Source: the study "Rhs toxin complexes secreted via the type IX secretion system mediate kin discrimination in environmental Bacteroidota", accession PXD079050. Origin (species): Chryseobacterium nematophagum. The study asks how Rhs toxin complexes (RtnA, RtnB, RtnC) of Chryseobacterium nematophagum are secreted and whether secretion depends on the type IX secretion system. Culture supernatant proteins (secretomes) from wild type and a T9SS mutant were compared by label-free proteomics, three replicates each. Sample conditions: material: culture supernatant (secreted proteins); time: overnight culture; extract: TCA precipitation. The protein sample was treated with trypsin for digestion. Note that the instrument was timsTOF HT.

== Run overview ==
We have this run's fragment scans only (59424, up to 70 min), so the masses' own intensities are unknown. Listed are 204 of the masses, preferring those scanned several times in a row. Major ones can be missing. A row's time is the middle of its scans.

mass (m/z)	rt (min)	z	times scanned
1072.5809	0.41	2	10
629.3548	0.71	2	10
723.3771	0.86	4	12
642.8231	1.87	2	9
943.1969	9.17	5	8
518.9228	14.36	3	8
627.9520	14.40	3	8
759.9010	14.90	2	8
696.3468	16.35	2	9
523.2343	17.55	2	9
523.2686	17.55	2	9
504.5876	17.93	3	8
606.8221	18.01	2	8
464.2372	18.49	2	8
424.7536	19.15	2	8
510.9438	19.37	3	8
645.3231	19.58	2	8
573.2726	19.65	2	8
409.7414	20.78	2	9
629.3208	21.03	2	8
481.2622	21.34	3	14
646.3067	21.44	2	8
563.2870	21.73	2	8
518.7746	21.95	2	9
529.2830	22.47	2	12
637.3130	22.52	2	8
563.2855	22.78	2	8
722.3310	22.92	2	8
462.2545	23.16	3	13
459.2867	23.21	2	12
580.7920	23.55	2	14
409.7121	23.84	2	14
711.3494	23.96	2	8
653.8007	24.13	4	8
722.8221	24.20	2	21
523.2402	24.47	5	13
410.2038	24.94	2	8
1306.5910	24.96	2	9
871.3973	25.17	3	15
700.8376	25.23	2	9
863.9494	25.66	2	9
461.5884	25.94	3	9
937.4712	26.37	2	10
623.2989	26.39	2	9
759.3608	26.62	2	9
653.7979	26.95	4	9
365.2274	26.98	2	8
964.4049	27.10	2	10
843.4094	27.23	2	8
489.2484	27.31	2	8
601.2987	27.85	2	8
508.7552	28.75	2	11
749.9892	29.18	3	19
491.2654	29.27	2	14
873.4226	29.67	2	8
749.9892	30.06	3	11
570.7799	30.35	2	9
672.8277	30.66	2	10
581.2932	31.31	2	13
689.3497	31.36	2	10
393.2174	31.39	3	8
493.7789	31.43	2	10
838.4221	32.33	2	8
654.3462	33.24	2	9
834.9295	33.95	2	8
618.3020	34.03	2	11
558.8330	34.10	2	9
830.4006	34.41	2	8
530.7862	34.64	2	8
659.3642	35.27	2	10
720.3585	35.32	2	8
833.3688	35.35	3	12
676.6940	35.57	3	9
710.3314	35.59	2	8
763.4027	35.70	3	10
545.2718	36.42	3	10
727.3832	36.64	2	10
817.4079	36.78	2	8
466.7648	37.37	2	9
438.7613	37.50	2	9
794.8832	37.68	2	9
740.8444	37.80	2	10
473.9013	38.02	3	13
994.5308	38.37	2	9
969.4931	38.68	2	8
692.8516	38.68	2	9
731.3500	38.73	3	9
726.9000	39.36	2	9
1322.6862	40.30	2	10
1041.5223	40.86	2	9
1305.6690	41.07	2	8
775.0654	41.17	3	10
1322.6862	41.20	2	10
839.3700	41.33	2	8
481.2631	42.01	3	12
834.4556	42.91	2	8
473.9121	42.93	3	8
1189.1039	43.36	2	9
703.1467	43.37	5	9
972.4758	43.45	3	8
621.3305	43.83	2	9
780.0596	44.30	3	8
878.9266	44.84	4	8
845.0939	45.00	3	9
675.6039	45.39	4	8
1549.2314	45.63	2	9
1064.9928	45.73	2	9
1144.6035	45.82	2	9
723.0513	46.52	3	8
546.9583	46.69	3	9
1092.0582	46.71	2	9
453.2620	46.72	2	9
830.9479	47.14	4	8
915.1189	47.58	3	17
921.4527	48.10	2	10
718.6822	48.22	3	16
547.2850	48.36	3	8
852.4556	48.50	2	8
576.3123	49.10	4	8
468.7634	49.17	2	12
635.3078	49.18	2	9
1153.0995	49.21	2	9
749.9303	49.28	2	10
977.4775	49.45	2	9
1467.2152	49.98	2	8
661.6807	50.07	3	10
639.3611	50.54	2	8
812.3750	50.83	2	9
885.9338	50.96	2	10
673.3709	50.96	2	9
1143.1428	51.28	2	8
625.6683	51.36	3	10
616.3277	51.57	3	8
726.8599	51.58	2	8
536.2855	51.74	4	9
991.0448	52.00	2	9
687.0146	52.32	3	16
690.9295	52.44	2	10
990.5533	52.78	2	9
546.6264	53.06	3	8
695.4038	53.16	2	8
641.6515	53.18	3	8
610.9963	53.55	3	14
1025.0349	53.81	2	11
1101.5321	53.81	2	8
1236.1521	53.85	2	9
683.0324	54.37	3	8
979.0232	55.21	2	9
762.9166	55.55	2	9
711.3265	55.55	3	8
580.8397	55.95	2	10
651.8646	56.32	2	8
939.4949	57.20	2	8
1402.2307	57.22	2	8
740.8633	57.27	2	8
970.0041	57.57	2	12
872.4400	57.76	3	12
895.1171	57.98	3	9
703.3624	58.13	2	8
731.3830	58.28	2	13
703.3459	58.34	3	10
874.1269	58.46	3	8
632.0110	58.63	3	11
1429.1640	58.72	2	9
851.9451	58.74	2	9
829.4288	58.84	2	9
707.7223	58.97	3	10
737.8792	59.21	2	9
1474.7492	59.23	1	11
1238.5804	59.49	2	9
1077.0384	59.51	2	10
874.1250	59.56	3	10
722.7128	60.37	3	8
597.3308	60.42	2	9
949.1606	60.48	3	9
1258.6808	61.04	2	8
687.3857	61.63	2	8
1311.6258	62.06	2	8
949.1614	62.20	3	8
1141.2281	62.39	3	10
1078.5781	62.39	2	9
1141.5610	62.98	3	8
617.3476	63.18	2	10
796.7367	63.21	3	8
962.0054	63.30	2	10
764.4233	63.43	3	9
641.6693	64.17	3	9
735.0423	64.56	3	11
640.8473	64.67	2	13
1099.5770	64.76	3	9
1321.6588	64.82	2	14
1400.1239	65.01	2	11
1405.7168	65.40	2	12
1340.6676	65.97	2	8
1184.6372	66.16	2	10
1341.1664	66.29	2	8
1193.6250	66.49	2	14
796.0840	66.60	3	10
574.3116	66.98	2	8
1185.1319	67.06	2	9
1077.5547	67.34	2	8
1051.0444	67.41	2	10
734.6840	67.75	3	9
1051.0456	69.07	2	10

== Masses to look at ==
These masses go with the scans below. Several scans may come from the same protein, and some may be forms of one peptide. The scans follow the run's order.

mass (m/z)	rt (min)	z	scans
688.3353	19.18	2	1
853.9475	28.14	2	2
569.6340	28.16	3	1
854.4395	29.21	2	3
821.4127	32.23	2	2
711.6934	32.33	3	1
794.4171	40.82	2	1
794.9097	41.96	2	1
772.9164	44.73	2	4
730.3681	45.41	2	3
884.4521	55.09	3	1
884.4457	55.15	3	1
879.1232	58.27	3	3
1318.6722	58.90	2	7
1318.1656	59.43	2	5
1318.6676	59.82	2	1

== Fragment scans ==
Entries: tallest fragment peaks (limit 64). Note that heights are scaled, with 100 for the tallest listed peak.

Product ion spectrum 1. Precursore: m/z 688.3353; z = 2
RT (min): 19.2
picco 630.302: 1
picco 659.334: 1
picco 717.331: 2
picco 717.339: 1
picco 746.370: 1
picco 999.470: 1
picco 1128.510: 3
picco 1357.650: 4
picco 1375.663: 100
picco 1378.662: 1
Top hit: GREWTSPQGETK (90%)
Marked peaks: {"y6": 659.334, "y7": 746.370, "b5": 630.302, "b6": 717.331, "b9": 999.470, "b10": 1128.510, "precursor": 1375.663}

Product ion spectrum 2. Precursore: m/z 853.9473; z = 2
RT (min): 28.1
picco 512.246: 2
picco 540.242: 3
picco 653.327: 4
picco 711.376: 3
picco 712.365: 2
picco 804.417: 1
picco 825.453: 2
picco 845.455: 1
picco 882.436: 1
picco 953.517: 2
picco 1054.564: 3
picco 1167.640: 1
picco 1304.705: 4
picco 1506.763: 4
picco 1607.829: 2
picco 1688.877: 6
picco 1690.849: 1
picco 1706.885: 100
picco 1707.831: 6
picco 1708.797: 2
Top hit: VTSDHLTQLGLTEHR (99%)
Marked peaks: {"y6": 712.365, "y7": 825.453, "y8": 953.517, "y9": 1054.564, "y10": 1167.640, "y11": 1304.705, "y13": 1506.763, "y14": 1607.829, "y14++": 804.417, "b5": 540.242, "b6": 653.327, "b8": 882.436, "a5": 512.246, "precursor": 1706.885}

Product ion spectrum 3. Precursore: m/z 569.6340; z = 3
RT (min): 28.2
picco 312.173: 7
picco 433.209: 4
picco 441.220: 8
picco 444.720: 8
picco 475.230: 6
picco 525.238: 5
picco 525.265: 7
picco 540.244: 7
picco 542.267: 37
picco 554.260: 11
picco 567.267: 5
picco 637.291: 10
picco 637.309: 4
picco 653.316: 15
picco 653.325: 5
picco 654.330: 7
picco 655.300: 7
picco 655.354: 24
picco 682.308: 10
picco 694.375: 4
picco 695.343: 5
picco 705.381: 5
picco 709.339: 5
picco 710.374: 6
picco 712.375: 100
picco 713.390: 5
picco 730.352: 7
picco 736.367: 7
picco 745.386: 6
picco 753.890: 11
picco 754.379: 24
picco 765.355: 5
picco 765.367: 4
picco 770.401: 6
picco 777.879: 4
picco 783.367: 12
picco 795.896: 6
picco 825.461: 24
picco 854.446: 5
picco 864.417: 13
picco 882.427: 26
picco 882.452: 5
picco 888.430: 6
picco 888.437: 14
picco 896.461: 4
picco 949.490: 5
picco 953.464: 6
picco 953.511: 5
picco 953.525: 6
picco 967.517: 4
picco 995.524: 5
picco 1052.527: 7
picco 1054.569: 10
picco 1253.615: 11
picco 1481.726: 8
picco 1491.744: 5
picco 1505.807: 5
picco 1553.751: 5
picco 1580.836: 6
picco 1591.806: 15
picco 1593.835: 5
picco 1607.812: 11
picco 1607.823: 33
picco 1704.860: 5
The same neutral mass as scan 2, in a different charge state and at about the same time. Recurring here: that scan's b5, b6, b8, y6, y7, y8, y9 and y14.
Top hit: VTSDHLTQLGLTEHR (99%)
Marked peaks: {"y2": 312.173, "y3": 441.220, "y4": 542.267, "y5": 655.354, "y6": 712.375, "y7": 825.461, "y8": 953.511, "y9": 1054.569, "y12++": 710.374, "y13++": 753.890, "y14": 1607.812, "b5": 540.244, "b6": 653.325, "b7": 754.379, "b8": 882.427, "b9": 995.524, "b10": 1052.527, "y4-NH3": 525.238, "y6-H2O": 694.375, "y6-NH3": 695.343, "y13-NH3++": 745.386, "y14-NH3++": 795.896, "b7-H2O": 736.367, "b8-H2O": 864.417, "b8-NH3++": 433.209, "a9": 967.517}

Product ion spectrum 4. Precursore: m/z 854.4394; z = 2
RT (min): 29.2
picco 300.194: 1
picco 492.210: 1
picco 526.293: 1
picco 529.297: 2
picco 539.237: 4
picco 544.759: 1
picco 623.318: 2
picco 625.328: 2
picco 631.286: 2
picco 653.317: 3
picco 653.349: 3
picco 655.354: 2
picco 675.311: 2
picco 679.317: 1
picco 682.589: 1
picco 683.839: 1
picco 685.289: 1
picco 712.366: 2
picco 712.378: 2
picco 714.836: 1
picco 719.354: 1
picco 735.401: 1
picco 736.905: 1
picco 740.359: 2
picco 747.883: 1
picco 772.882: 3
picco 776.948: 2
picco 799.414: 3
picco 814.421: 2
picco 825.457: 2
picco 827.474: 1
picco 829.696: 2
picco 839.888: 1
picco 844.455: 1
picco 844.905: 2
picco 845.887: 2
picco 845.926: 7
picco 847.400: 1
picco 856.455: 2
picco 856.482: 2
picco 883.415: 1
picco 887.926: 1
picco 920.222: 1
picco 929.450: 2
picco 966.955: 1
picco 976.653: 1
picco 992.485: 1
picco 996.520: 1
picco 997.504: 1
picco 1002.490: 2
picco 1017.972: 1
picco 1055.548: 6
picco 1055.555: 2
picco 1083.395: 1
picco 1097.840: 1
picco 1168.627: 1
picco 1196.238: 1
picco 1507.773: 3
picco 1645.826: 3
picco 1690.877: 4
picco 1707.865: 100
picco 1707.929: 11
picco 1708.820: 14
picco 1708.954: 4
Relative to scan 3, the neutral mass is about 0.98 Da heavier. The peaks in common include that scan's b6, y5, y6 and y7. Moved by the same mass: scan 3's b8 to 883.415, y9 to 1055.548.
Top hit: VTSDHLTQ(deam)LGLTEHR (85%) / anything else (15%)
Marked peaks: {"y5": 655.354, "y6": 712.378, "y7": 825.457, "y9": 1055.548, "y10": 1168.627, "y11++": 653.349, "y13": 1507.773, "b6": 653.317, "b8": 883.415, "b12-H2O++": 625.328, "precursor-NH3++": 845.926, "precursor": 1707.865}

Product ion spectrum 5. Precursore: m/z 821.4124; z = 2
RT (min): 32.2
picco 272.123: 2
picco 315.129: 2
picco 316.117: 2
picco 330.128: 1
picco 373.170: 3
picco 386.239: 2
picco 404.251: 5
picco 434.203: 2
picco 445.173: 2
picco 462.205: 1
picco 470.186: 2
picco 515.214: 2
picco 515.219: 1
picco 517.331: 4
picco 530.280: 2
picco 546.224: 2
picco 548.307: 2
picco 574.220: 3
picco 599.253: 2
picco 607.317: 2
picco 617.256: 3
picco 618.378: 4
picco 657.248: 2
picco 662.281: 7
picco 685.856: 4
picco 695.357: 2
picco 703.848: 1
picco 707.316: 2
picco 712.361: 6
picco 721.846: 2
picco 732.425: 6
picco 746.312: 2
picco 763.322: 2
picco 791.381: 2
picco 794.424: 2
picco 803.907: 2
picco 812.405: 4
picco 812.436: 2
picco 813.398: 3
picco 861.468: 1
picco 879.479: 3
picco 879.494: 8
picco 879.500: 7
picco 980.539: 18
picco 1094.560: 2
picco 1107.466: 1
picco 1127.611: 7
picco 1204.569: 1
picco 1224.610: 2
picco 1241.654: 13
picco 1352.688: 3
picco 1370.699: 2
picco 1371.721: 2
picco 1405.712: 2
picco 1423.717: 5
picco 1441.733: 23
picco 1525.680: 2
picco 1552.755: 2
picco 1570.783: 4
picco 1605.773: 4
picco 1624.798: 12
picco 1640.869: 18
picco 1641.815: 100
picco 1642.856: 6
Top hit: AEAENFTFNTIKEK (99%)
Marked peaks: {"y3": 404.251, "y4": 517.331, "y5": 618.378, "y6": 732.425, "y7": 879.494, "y8": 980.539, "y9": 1127.611, "y10": 1241.654, "y11": 1370.699, "y11++": 685.856, "y12": 1441.733, "y13": 1570.783, "b3": 272.123, "b5": 515.214, "b6": 662.281, "b7": 763.322, "y3-H2O": 386.239, "y7-H2O": 861.468, "y10-NH3": 1224.610, "y11-H2O": 1352.688, "y12-H2O": 1423.717, "y12-H2O++": 712.361, "y13-H2O": 1552.755, "b7-NH3": 746.312, "b10-H2O": 1107.466, "precursor-H2O++": 812.405, "precursor": 1641.815, "internal-AEN": 315.129, "internal-EAE": 330.128}

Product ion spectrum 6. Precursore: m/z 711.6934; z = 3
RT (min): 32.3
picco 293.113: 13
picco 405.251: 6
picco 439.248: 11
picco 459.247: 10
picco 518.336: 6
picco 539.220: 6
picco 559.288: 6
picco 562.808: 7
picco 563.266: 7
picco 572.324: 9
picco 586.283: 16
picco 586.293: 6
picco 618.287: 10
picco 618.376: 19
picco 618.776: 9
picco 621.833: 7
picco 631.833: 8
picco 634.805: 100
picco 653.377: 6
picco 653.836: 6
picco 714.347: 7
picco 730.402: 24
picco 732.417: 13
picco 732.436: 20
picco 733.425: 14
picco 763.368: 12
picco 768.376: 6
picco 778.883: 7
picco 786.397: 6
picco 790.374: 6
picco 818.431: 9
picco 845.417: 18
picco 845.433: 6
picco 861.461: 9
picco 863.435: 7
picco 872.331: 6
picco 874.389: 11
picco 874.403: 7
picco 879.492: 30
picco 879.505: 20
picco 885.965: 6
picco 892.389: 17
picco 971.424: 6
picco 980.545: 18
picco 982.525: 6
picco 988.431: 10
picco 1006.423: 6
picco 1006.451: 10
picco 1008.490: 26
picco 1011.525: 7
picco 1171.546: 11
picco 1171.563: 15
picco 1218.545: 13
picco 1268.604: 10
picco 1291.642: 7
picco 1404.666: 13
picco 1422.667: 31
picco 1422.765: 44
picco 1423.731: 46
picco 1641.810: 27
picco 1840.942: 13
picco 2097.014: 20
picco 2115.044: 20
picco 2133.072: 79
Relative to scan 5, the neutral mass is about 491.25 Da heavier. The peaks in common include scan 5's y5, y6, y7 and y8. Moved by the same mass: scan 5's b3 to 763.368 (b7 here), b5 to 1006.451 (b9 here).
Top hit: EYAKAEAENFTFNTIKEK (99%)
Marked peaks: {"y5": 618.376, "y6": 732.417, "y7": 879.492, "y8": 980.545, "y14": 1641.810, "y16": 1840.942, "b2": 293.113, "b7": 763.368, "b8": 892.389, "b9": 1006.451, "y12-H2O": 1423.731, "b8-H2O": 874.389, "b9-H2O": 988.431, "b11-H2O++": 618.776}

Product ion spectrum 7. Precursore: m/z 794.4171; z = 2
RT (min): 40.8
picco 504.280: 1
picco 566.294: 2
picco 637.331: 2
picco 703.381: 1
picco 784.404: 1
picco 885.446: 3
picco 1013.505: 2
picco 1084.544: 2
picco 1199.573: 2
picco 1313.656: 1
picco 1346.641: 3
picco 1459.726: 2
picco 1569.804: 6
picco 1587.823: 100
Top hit: KLFDAQTFASGFQK (99%)
Marked peaks: {"y5": 566.294, "y6": 637.331, "y7": 784.404, "y8": 885.446, "y9": 1013.505, "y10": 1084.544, "y11": 1199.573, "y12": 1346.641, "y13": 1459.726, "b4": 504.280, "b6": 703.381, "b12": 1313.656, "precursor": 1587.823}

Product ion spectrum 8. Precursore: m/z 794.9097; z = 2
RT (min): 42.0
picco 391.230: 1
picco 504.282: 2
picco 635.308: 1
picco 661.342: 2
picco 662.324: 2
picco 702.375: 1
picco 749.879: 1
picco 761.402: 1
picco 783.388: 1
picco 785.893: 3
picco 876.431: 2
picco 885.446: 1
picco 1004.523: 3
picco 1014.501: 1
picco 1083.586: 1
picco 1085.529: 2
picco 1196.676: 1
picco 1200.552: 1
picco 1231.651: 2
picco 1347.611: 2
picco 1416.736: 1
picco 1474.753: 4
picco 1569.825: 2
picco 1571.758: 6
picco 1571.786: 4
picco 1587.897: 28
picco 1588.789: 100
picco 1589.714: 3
Against scan 7, this peptide measures about 0.99 Da heavier. The peaks in common include scan 7's b4 and y8. Moved by the same mass: scan 7's y9 to 1014.501, y10 to 1085.529, y11 to 1200.552, y12 to 1347.611.
Top hit: KLFDAQ(deam)TFASGFQK (75%) / KLFDAQTFASGFQ(deam)K (10%)
The doubt is over which residue is modified.
Marked peaks under the best match: {"y8": 885.446, "y9": 1014.501, "y10": 1085.529, "y11": 1200.552, "y12": 1347.611, "b4": 504.282, "precursor-H2O++": 785.893}

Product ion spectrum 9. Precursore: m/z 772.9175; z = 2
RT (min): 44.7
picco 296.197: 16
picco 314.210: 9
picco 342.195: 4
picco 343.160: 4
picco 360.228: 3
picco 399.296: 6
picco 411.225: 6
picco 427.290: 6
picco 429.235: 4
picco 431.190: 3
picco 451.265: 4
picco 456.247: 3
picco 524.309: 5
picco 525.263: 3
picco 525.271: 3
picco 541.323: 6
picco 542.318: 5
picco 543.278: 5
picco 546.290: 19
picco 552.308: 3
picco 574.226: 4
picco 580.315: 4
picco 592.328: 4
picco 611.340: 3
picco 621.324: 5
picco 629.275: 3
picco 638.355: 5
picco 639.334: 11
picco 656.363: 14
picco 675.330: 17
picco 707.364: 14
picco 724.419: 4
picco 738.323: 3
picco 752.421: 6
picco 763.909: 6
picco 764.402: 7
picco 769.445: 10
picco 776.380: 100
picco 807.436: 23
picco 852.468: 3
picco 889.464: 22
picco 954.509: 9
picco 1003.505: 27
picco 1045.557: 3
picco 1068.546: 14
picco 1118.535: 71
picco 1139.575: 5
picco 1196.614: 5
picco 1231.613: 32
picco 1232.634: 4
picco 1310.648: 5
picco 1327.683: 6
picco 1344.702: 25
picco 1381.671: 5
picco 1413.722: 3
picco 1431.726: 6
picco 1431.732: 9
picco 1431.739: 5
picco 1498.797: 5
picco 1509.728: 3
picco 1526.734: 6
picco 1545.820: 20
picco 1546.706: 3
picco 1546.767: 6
Top hit: ISLLDNITEGENVK (99%)
Marked peaks: {"y3": 360.228, "y5": 546.290, "y6": 675.330, "y7": 776.380, "y8": 889.464, "y9": 1003.505, "y10": 1118.535, "y11": 1231.613, "y12": 1344.702, "y13": 1431.732, "b3": 314.210, "b4": 427.290, "b5": 542.318, "b6": 656.363, "b7": 769.445, "y12-NH3": 1327.683, "y13-H2O": 1413.722, "y13-H2O++": 707.364, "b3-H2O": 296.197, "b5-H2O": 524.309, "b6-H2O": 638.355, "b6-NH3": 639.334, "b7-NH3": 752.421, "b13-NH3": 1381.671, "a4": 399.296, "precursor-H2O++": 763.909, "precursor-NH3++": 764.402, "internal-LDN": 343.160, "internal-SLLD": 429.235, "internal-LLDN": 456.247}
Probably mixed in: FSNGANFVQELYR [z=2] - y3 451.265, b7 738.323, y6 807.436, y7 954.509, y8 1068.546, y10 1196.614, y11 1310.648

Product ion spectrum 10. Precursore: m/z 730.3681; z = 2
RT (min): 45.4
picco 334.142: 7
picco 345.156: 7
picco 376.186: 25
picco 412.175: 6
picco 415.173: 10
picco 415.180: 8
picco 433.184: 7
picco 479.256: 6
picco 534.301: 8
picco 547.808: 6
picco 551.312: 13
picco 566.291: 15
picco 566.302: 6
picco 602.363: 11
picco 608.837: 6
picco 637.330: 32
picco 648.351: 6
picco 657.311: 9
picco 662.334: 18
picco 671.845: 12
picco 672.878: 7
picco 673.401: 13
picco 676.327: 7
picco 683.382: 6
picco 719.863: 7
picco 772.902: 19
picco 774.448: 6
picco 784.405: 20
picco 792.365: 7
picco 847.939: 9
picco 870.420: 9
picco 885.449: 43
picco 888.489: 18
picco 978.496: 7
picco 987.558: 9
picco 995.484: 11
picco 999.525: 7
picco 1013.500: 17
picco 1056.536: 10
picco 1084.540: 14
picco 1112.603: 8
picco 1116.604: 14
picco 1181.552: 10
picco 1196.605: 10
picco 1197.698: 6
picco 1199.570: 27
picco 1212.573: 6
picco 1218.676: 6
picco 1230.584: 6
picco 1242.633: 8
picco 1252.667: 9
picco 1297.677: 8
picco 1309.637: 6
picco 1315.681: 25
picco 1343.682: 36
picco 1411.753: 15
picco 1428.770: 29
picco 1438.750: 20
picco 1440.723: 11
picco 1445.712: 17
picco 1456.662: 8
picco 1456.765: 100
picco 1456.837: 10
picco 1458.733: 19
Against scan 7, the neutral mass is about 128.10 Da lighter. The peaks in common include that scan's y5, y6, y7, y8, y9, y10 and y11. Shifted by that mass: scan 7's b4 to 376.186 (b3 here).
Top hit: LFDAQTFASGFQK (99%)
Marked peaks: {"y4": 479.256, "y5": 566.291, "y6": 637.330, "y7": 784.405, "y8": 885.449, "y9": 1013.500, "y10": 1084.540, "y11": 1199.570, "b3": 376.186, "b6": 676.327, "y9-H2O": 995.484, "y11-H2O": 1181.552, "internal-FDA": 334.142}

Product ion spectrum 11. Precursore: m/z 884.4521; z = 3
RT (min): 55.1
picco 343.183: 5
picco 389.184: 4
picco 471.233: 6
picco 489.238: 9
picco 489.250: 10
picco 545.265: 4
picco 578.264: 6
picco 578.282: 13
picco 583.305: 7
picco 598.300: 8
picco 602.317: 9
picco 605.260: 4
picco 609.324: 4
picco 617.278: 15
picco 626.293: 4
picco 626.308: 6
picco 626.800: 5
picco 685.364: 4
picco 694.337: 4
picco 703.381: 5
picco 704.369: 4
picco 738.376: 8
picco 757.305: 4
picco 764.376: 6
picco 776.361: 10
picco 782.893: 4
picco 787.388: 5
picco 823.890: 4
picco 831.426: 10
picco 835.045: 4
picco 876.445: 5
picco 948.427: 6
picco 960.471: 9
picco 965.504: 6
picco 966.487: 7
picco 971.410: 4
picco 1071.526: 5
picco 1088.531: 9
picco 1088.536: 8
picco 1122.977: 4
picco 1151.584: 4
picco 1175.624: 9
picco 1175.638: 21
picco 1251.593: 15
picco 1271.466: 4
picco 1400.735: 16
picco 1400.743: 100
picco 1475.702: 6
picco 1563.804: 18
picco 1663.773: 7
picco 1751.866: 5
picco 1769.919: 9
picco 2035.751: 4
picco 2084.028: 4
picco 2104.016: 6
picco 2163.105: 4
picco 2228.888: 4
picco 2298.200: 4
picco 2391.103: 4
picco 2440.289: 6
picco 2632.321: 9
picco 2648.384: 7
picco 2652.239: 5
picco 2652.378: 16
Top hit: EM(ox)VILTQEQYPQPINIEFLSDK (99%)
Marked peaks: {"y5": 609.324, "y6": 738.376, "y8": 965.504, "y10": 1175.624, "y12": 1400.743, "y13": 1563.804, "y18": 2163.105, "b4": 489.238, "b5": 602.317, "b6": 703.381, "b7": 831.426, "b8": 960.471, "b9": 1088.531, "b10": 1251.593, "y16-NH3++": 966.487, "b4-H2O": 471.233, "b6-H2O": 685.364, "internal-QYP": 389.184}

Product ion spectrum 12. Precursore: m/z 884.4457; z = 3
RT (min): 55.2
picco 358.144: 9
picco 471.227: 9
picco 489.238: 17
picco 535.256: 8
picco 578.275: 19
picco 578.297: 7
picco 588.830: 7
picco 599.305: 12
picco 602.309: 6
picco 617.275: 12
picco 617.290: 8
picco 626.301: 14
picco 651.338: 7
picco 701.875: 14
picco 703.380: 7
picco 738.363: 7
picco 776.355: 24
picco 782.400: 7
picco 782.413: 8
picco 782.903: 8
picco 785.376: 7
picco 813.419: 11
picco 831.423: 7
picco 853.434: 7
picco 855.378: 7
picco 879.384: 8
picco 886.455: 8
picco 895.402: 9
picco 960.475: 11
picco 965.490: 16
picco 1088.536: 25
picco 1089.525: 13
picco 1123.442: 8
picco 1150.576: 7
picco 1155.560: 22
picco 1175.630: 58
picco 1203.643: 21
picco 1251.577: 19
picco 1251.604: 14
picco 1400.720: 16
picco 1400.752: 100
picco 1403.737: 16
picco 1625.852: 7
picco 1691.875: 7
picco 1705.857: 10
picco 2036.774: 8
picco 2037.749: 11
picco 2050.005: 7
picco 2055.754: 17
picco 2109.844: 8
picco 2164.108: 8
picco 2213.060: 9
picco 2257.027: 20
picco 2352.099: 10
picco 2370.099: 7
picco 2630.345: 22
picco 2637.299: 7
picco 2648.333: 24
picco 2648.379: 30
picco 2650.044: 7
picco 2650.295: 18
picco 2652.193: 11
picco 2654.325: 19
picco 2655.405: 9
The same precursor as scan 11 and at about the same time. Recurring here: that scan's b7, b8, b9, b10, y6, y8, y10 and y12.
Top hit: EM(ox)VILTQEQYPQPINIEFLSDK (90%)
Marked peaks: {"y6": 738.363, "y8": 965.490, "y10": 1175.630, "y12": 1400.752, "y13++": 782.400, "y14": 1691.875, "y17": 2050.005, "b4": 489.238, "b6": 703.380, "b7": 831.423, "b8": 960.475, "b9": 1088.536, "b10": 1251.604, "b3-H2O": 358.144, "b4-H2O": 471.227, "b7-H2O": 813.419, "y13++ isotope": 782.903}

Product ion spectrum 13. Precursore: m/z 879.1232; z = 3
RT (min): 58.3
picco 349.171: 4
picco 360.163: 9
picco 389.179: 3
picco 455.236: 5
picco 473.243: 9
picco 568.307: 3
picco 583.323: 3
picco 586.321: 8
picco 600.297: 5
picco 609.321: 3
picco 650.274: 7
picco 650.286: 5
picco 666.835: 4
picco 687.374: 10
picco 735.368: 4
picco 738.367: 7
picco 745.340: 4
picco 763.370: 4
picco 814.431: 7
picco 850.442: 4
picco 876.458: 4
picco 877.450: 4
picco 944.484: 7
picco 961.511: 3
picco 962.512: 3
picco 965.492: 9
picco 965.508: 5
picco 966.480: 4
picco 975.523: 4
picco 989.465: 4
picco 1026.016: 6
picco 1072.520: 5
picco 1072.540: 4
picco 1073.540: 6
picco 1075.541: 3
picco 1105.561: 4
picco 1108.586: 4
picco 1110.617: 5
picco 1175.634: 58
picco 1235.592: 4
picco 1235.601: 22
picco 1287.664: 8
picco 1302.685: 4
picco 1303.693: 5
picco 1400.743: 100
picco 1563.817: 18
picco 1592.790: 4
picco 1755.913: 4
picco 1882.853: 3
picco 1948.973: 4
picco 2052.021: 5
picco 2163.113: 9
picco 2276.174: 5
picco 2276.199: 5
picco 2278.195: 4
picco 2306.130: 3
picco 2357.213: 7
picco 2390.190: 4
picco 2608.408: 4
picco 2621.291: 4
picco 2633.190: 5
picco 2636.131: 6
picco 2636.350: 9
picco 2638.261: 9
Against scan 12, the neutral mass is about 15.97 Da lighter. The peaks in common include that scan's y6, y8, y10 and y12.
Top hit: EMVILTQEQYPQPINIEFLSDK (99%)
Marked peaks: {"y3": 349.171, "y5": 609.321, "y6": 738.367, "y8": 965.492, "y10": 1175.634, "y11": 1303.693, "y12": 1400.743, "y13": 1563.817, "y16": 1948.973, "y18": 2163.113, "y19": 2276.174, "b3": 360.163, "b4": 473.243, "b5": 586.321, "b6": 687.374, "b8": 944.484, "b9": 1072.540, "b10": 1235.601, "y16-NH3++": 966.480, "y18-NH3++": 1073.540, "b4-H2O": 455.236, "b5-H2O": 568.307, "b20-NH3": 2357.213}

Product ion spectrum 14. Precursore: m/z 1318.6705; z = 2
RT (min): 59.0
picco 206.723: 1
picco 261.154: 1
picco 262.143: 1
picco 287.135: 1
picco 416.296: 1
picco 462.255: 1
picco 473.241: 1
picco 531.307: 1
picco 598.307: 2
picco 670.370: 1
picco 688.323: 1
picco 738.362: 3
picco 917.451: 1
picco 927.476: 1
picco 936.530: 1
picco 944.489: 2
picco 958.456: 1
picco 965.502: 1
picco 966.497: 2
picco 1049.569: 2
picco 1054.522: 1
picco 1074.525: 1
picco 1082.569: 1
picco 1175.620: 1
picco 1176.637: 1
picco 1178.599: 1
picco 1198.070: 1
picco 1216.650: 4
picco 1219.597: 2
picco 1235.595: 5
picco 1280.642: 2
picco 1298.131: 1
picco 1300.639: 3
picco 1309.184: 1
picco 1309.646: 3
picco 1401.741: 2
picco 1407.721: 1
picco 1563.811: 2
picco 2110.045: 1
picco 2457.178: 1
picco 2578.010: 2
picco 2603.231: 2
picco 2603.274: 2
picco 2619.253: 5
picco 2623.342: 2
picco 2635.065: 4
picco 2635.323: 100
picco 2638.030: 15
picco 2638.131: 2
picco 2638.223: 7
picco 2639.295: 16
Compared with scan 13, the neutral mass is about 0.98 Da heavier. The peaks in common include that scan's b4, b8, b10 and y6. Shifted by that mass: scan 13's y10 to 1176.637, y12 to 1401.741.
Top hit: EMVILTQEQYPQPIN(deam)IEFLSDK (60%) / EMVILTQEQYPQ(deam)PINIEFLSDK (15%) / EMVILTQEQYPQPINIEFLSDK as its M+1 isotope (5%) / anything else (20%)
Marked peaks under the best match: {"y2": 262.143, "y4": 462.255, "y6": 738.362, "y8": 966.497, "y10": 1176.637, "y12": 1401.741, "y18++": 1082.569, "b4": 473.241, "b8": 944.489, "b10": 1235.595, "b8-NH3": 927.476, "b9-H2O": 1054.522, "precursor-H2O++": 1309.646}

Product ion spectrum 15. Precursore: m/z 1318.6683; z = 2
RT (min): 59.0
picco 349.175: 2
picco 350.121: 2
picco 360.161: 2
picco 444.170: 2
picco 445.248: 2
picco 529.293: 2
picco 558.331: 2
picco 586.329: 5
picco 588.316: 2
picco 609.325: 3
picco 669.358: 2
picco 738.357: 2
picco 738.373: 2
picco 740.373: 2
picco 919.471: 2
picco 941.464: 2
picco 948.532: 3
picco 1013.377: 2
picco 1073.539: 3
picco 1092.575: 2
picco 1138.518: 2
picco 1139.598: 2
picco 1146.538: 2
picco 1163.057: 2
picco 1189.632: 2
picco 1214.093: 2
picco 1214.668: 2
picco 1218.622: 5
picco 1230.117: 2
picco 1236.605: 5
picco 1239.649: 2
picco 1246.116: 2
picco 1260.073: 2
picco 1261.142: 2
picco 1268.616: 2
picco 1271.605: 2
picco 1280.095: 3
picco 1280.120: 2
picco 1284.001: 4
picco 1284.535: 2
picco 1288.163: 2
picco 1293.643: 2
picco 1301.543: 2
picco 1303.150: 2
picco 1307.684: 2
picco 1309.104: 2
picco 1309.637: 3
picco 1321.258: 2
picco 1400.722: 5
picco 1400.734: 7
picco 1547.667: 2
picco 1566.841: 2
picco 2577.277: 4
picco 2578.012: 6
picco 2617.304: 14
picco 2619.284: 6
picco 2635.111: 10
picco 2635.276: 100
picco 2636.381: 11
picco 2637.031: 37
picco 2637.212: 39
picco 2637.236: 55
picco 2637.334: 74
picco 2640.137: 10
Top hit: EMVILTQEQ(deam)YPQPINIEFLSDK (40%) / EMVILTQ(deam)EQYPQPINIEFLSDK (20%) / anything else (40%)
The doubt is over which residue is modified.
Marked peaks under the best match: {"y3": 349.175, "y5": 609.325, "y6": 738.373, "y12": 1400.734, "b3": 360.161, "b5": 586.329, "b9": 1073.539, "b10": 1236.605, "b6-H2O": 669.358, "precursor-H2O++": 1309.637}

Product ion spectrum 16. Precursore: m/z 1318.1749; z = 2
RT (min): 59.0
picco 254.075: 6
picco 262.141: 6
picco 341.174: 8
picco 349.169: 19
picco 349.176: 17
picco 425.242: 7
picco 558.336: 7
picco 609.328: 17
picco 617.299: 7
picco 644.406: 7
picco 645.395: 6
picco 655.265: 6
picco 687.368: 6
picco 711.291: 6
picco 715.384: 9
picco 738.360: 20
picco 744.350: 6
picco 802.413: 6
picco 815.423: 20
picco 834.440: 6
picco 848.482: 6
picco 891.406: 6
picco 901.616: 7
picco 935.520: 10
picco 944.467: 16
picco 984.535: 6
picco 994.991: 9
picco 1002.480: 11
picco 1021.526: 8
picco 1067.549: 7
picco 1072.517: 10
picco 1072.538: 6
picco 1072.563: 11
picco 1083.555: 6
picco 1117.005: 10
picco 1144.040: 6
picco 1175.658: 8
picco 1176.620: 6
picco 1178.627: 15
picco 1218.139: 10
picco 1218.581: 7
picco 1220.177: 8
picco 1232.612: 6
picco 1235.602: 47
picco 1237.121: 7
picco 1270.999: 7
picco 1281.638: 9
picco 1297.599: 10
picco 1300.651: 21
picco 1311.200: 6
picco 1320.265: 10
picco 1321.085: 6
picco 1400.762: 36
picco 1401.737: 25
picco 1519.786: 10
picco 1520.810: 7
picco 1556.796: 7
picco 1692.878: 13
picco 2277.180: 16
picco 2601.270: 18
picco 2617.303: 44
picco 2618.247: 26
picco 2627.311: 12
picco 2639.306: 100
Same neutral mass as scan 13, in a different charge state. Shared peaks include scan 13's b6, b8, b9, b10, y3, y5, y6 and y12.
Top hit: EMVILTQEQYPQPINIEFLSDK (90%)
Marked peaks: {"y2": 262.141, "y3": 349.169, "y5": 609.328, "y6": 738.360, "y12": 1400.762, "b6": 687.368, "b7": 815.423, "b8": 944.467, "b9": 1072.538, "b10": 1235.602, "y7-NH3": 834.440, "b10-NH3": 1218.581}

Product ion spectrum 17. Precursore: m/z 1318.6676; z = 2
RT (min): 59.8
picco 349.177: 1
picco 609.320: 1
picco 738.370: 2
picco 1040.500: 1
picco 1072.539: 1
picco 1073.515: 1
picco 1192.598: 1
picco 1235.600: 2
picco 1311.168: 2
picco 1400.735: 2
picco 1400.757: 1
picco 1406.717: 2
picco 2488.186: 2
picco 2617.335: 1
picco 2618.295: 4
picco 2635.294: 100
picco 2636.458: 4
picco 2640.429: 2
Top hit: EMVILTQEQYPQPINIEFLSDK as its M+1 isotope (45%) / EMVILTQEQ(deam)YPQPINIEFLSDK (5%) / EMVILTQ(deam)EQYPQPINIEFLSDK (5%) / anything else (45%)
Marked peaks under the best match: {"y3": 349.177, "y5": 609.320, "y6": 738.370, "y12": 1400.735, "b9": 1072.539, "b10": 1235.600}

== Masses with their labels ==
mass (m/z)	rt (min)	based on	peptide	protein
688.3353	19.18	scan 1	GREWTSPQGETK	DUF3127 domain-containing protein (A0A3M7LGI1)
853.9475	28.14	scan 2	VTSDHLTQLGLTEHR	Uncharacterized protein (A0A3M7L9A7)
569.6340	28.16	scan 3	VTSDHLTQLGLTEHR	Uncharacterized protein (A0A3M7L9A7)
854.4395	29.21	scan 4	VTSDHLTQ(deam)LGLTEHR	Uncharacterized protein (A0A3M7L9A7)
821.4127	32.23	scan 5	AEAENFTFNTIKEK	Uncharacterized protein (A0A3M7L9A7)
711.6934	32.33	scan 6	EYAKAEAENFTFNTIKEK	Uncharacterized protein (A0A3M7L9A7)
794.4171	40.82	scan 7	KLFDAQTFASGFQK	DUF3127 domain-containing protein (A0A3M7LGI1)
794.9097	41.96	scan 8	KLFDAQ(deam)TFASGFQK (site uncertain)	DUF3127 domain-containing protein (A0A3M7LGI1)
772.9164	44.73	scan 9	ISLLDNITEGENVK	DUF3127 domain-containing protein (A0A3M7LGI1)
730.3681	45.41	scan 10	LFDAQTFASGFQK	DUF3127 domain-containing protein (A0A3M7LGI1)
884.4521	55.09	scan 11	EM(ox)VILTQEQYPQPINIEFLSDK	DUF3127 domain-containing protein (A0A3M7LGI1)
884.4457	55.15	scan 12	EM(ox)VILTQEQYPQPINIEFLSDK	DUF3127 domain-containing protein (A0A3M7LGI1)
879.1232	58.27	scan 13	EMVILTQEQYPQPINIEFLSDK	DUF3127 domain-containing protein (A0A3M7LGI1)
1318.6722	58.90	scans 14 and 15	EMVILTQEQYPQPIN(deam)IEFLSDK (uncertain)	DUF3127 domain-containing protein (A0A3M7LGI1), if the peptide is right
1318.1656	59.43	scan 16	EMVILTQEQYPQPINIEFLSDK	DUF3127 domain-containing protein (A0A3M7LGI1)
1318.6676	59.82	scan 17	EMVILTQEQYPQPINIEFLSDK as its M+1 isotope (only a guess)	DUF3127 domain-containing protein (A0A3M7LGI1), if the peptide is right

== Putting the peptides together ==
- Scans 1, 7, 8, 9, 10, 11, 12, 13 and 16: 5 peptides of DUF3127 domain-containing protein (D1632_01910, A0A3M7LGI1). These scans cover residues 9-22, 24-59 and 66-77 of its 125 residues. Scans 14, 15 and 17 may belong here too.
- Scans 2, 3, 4, 5 and 6: 3 peptides of Uncharacterized protein (D1632_13200, A0A3M7L9A7). These scans cover residues 70-102 of its 345 residues.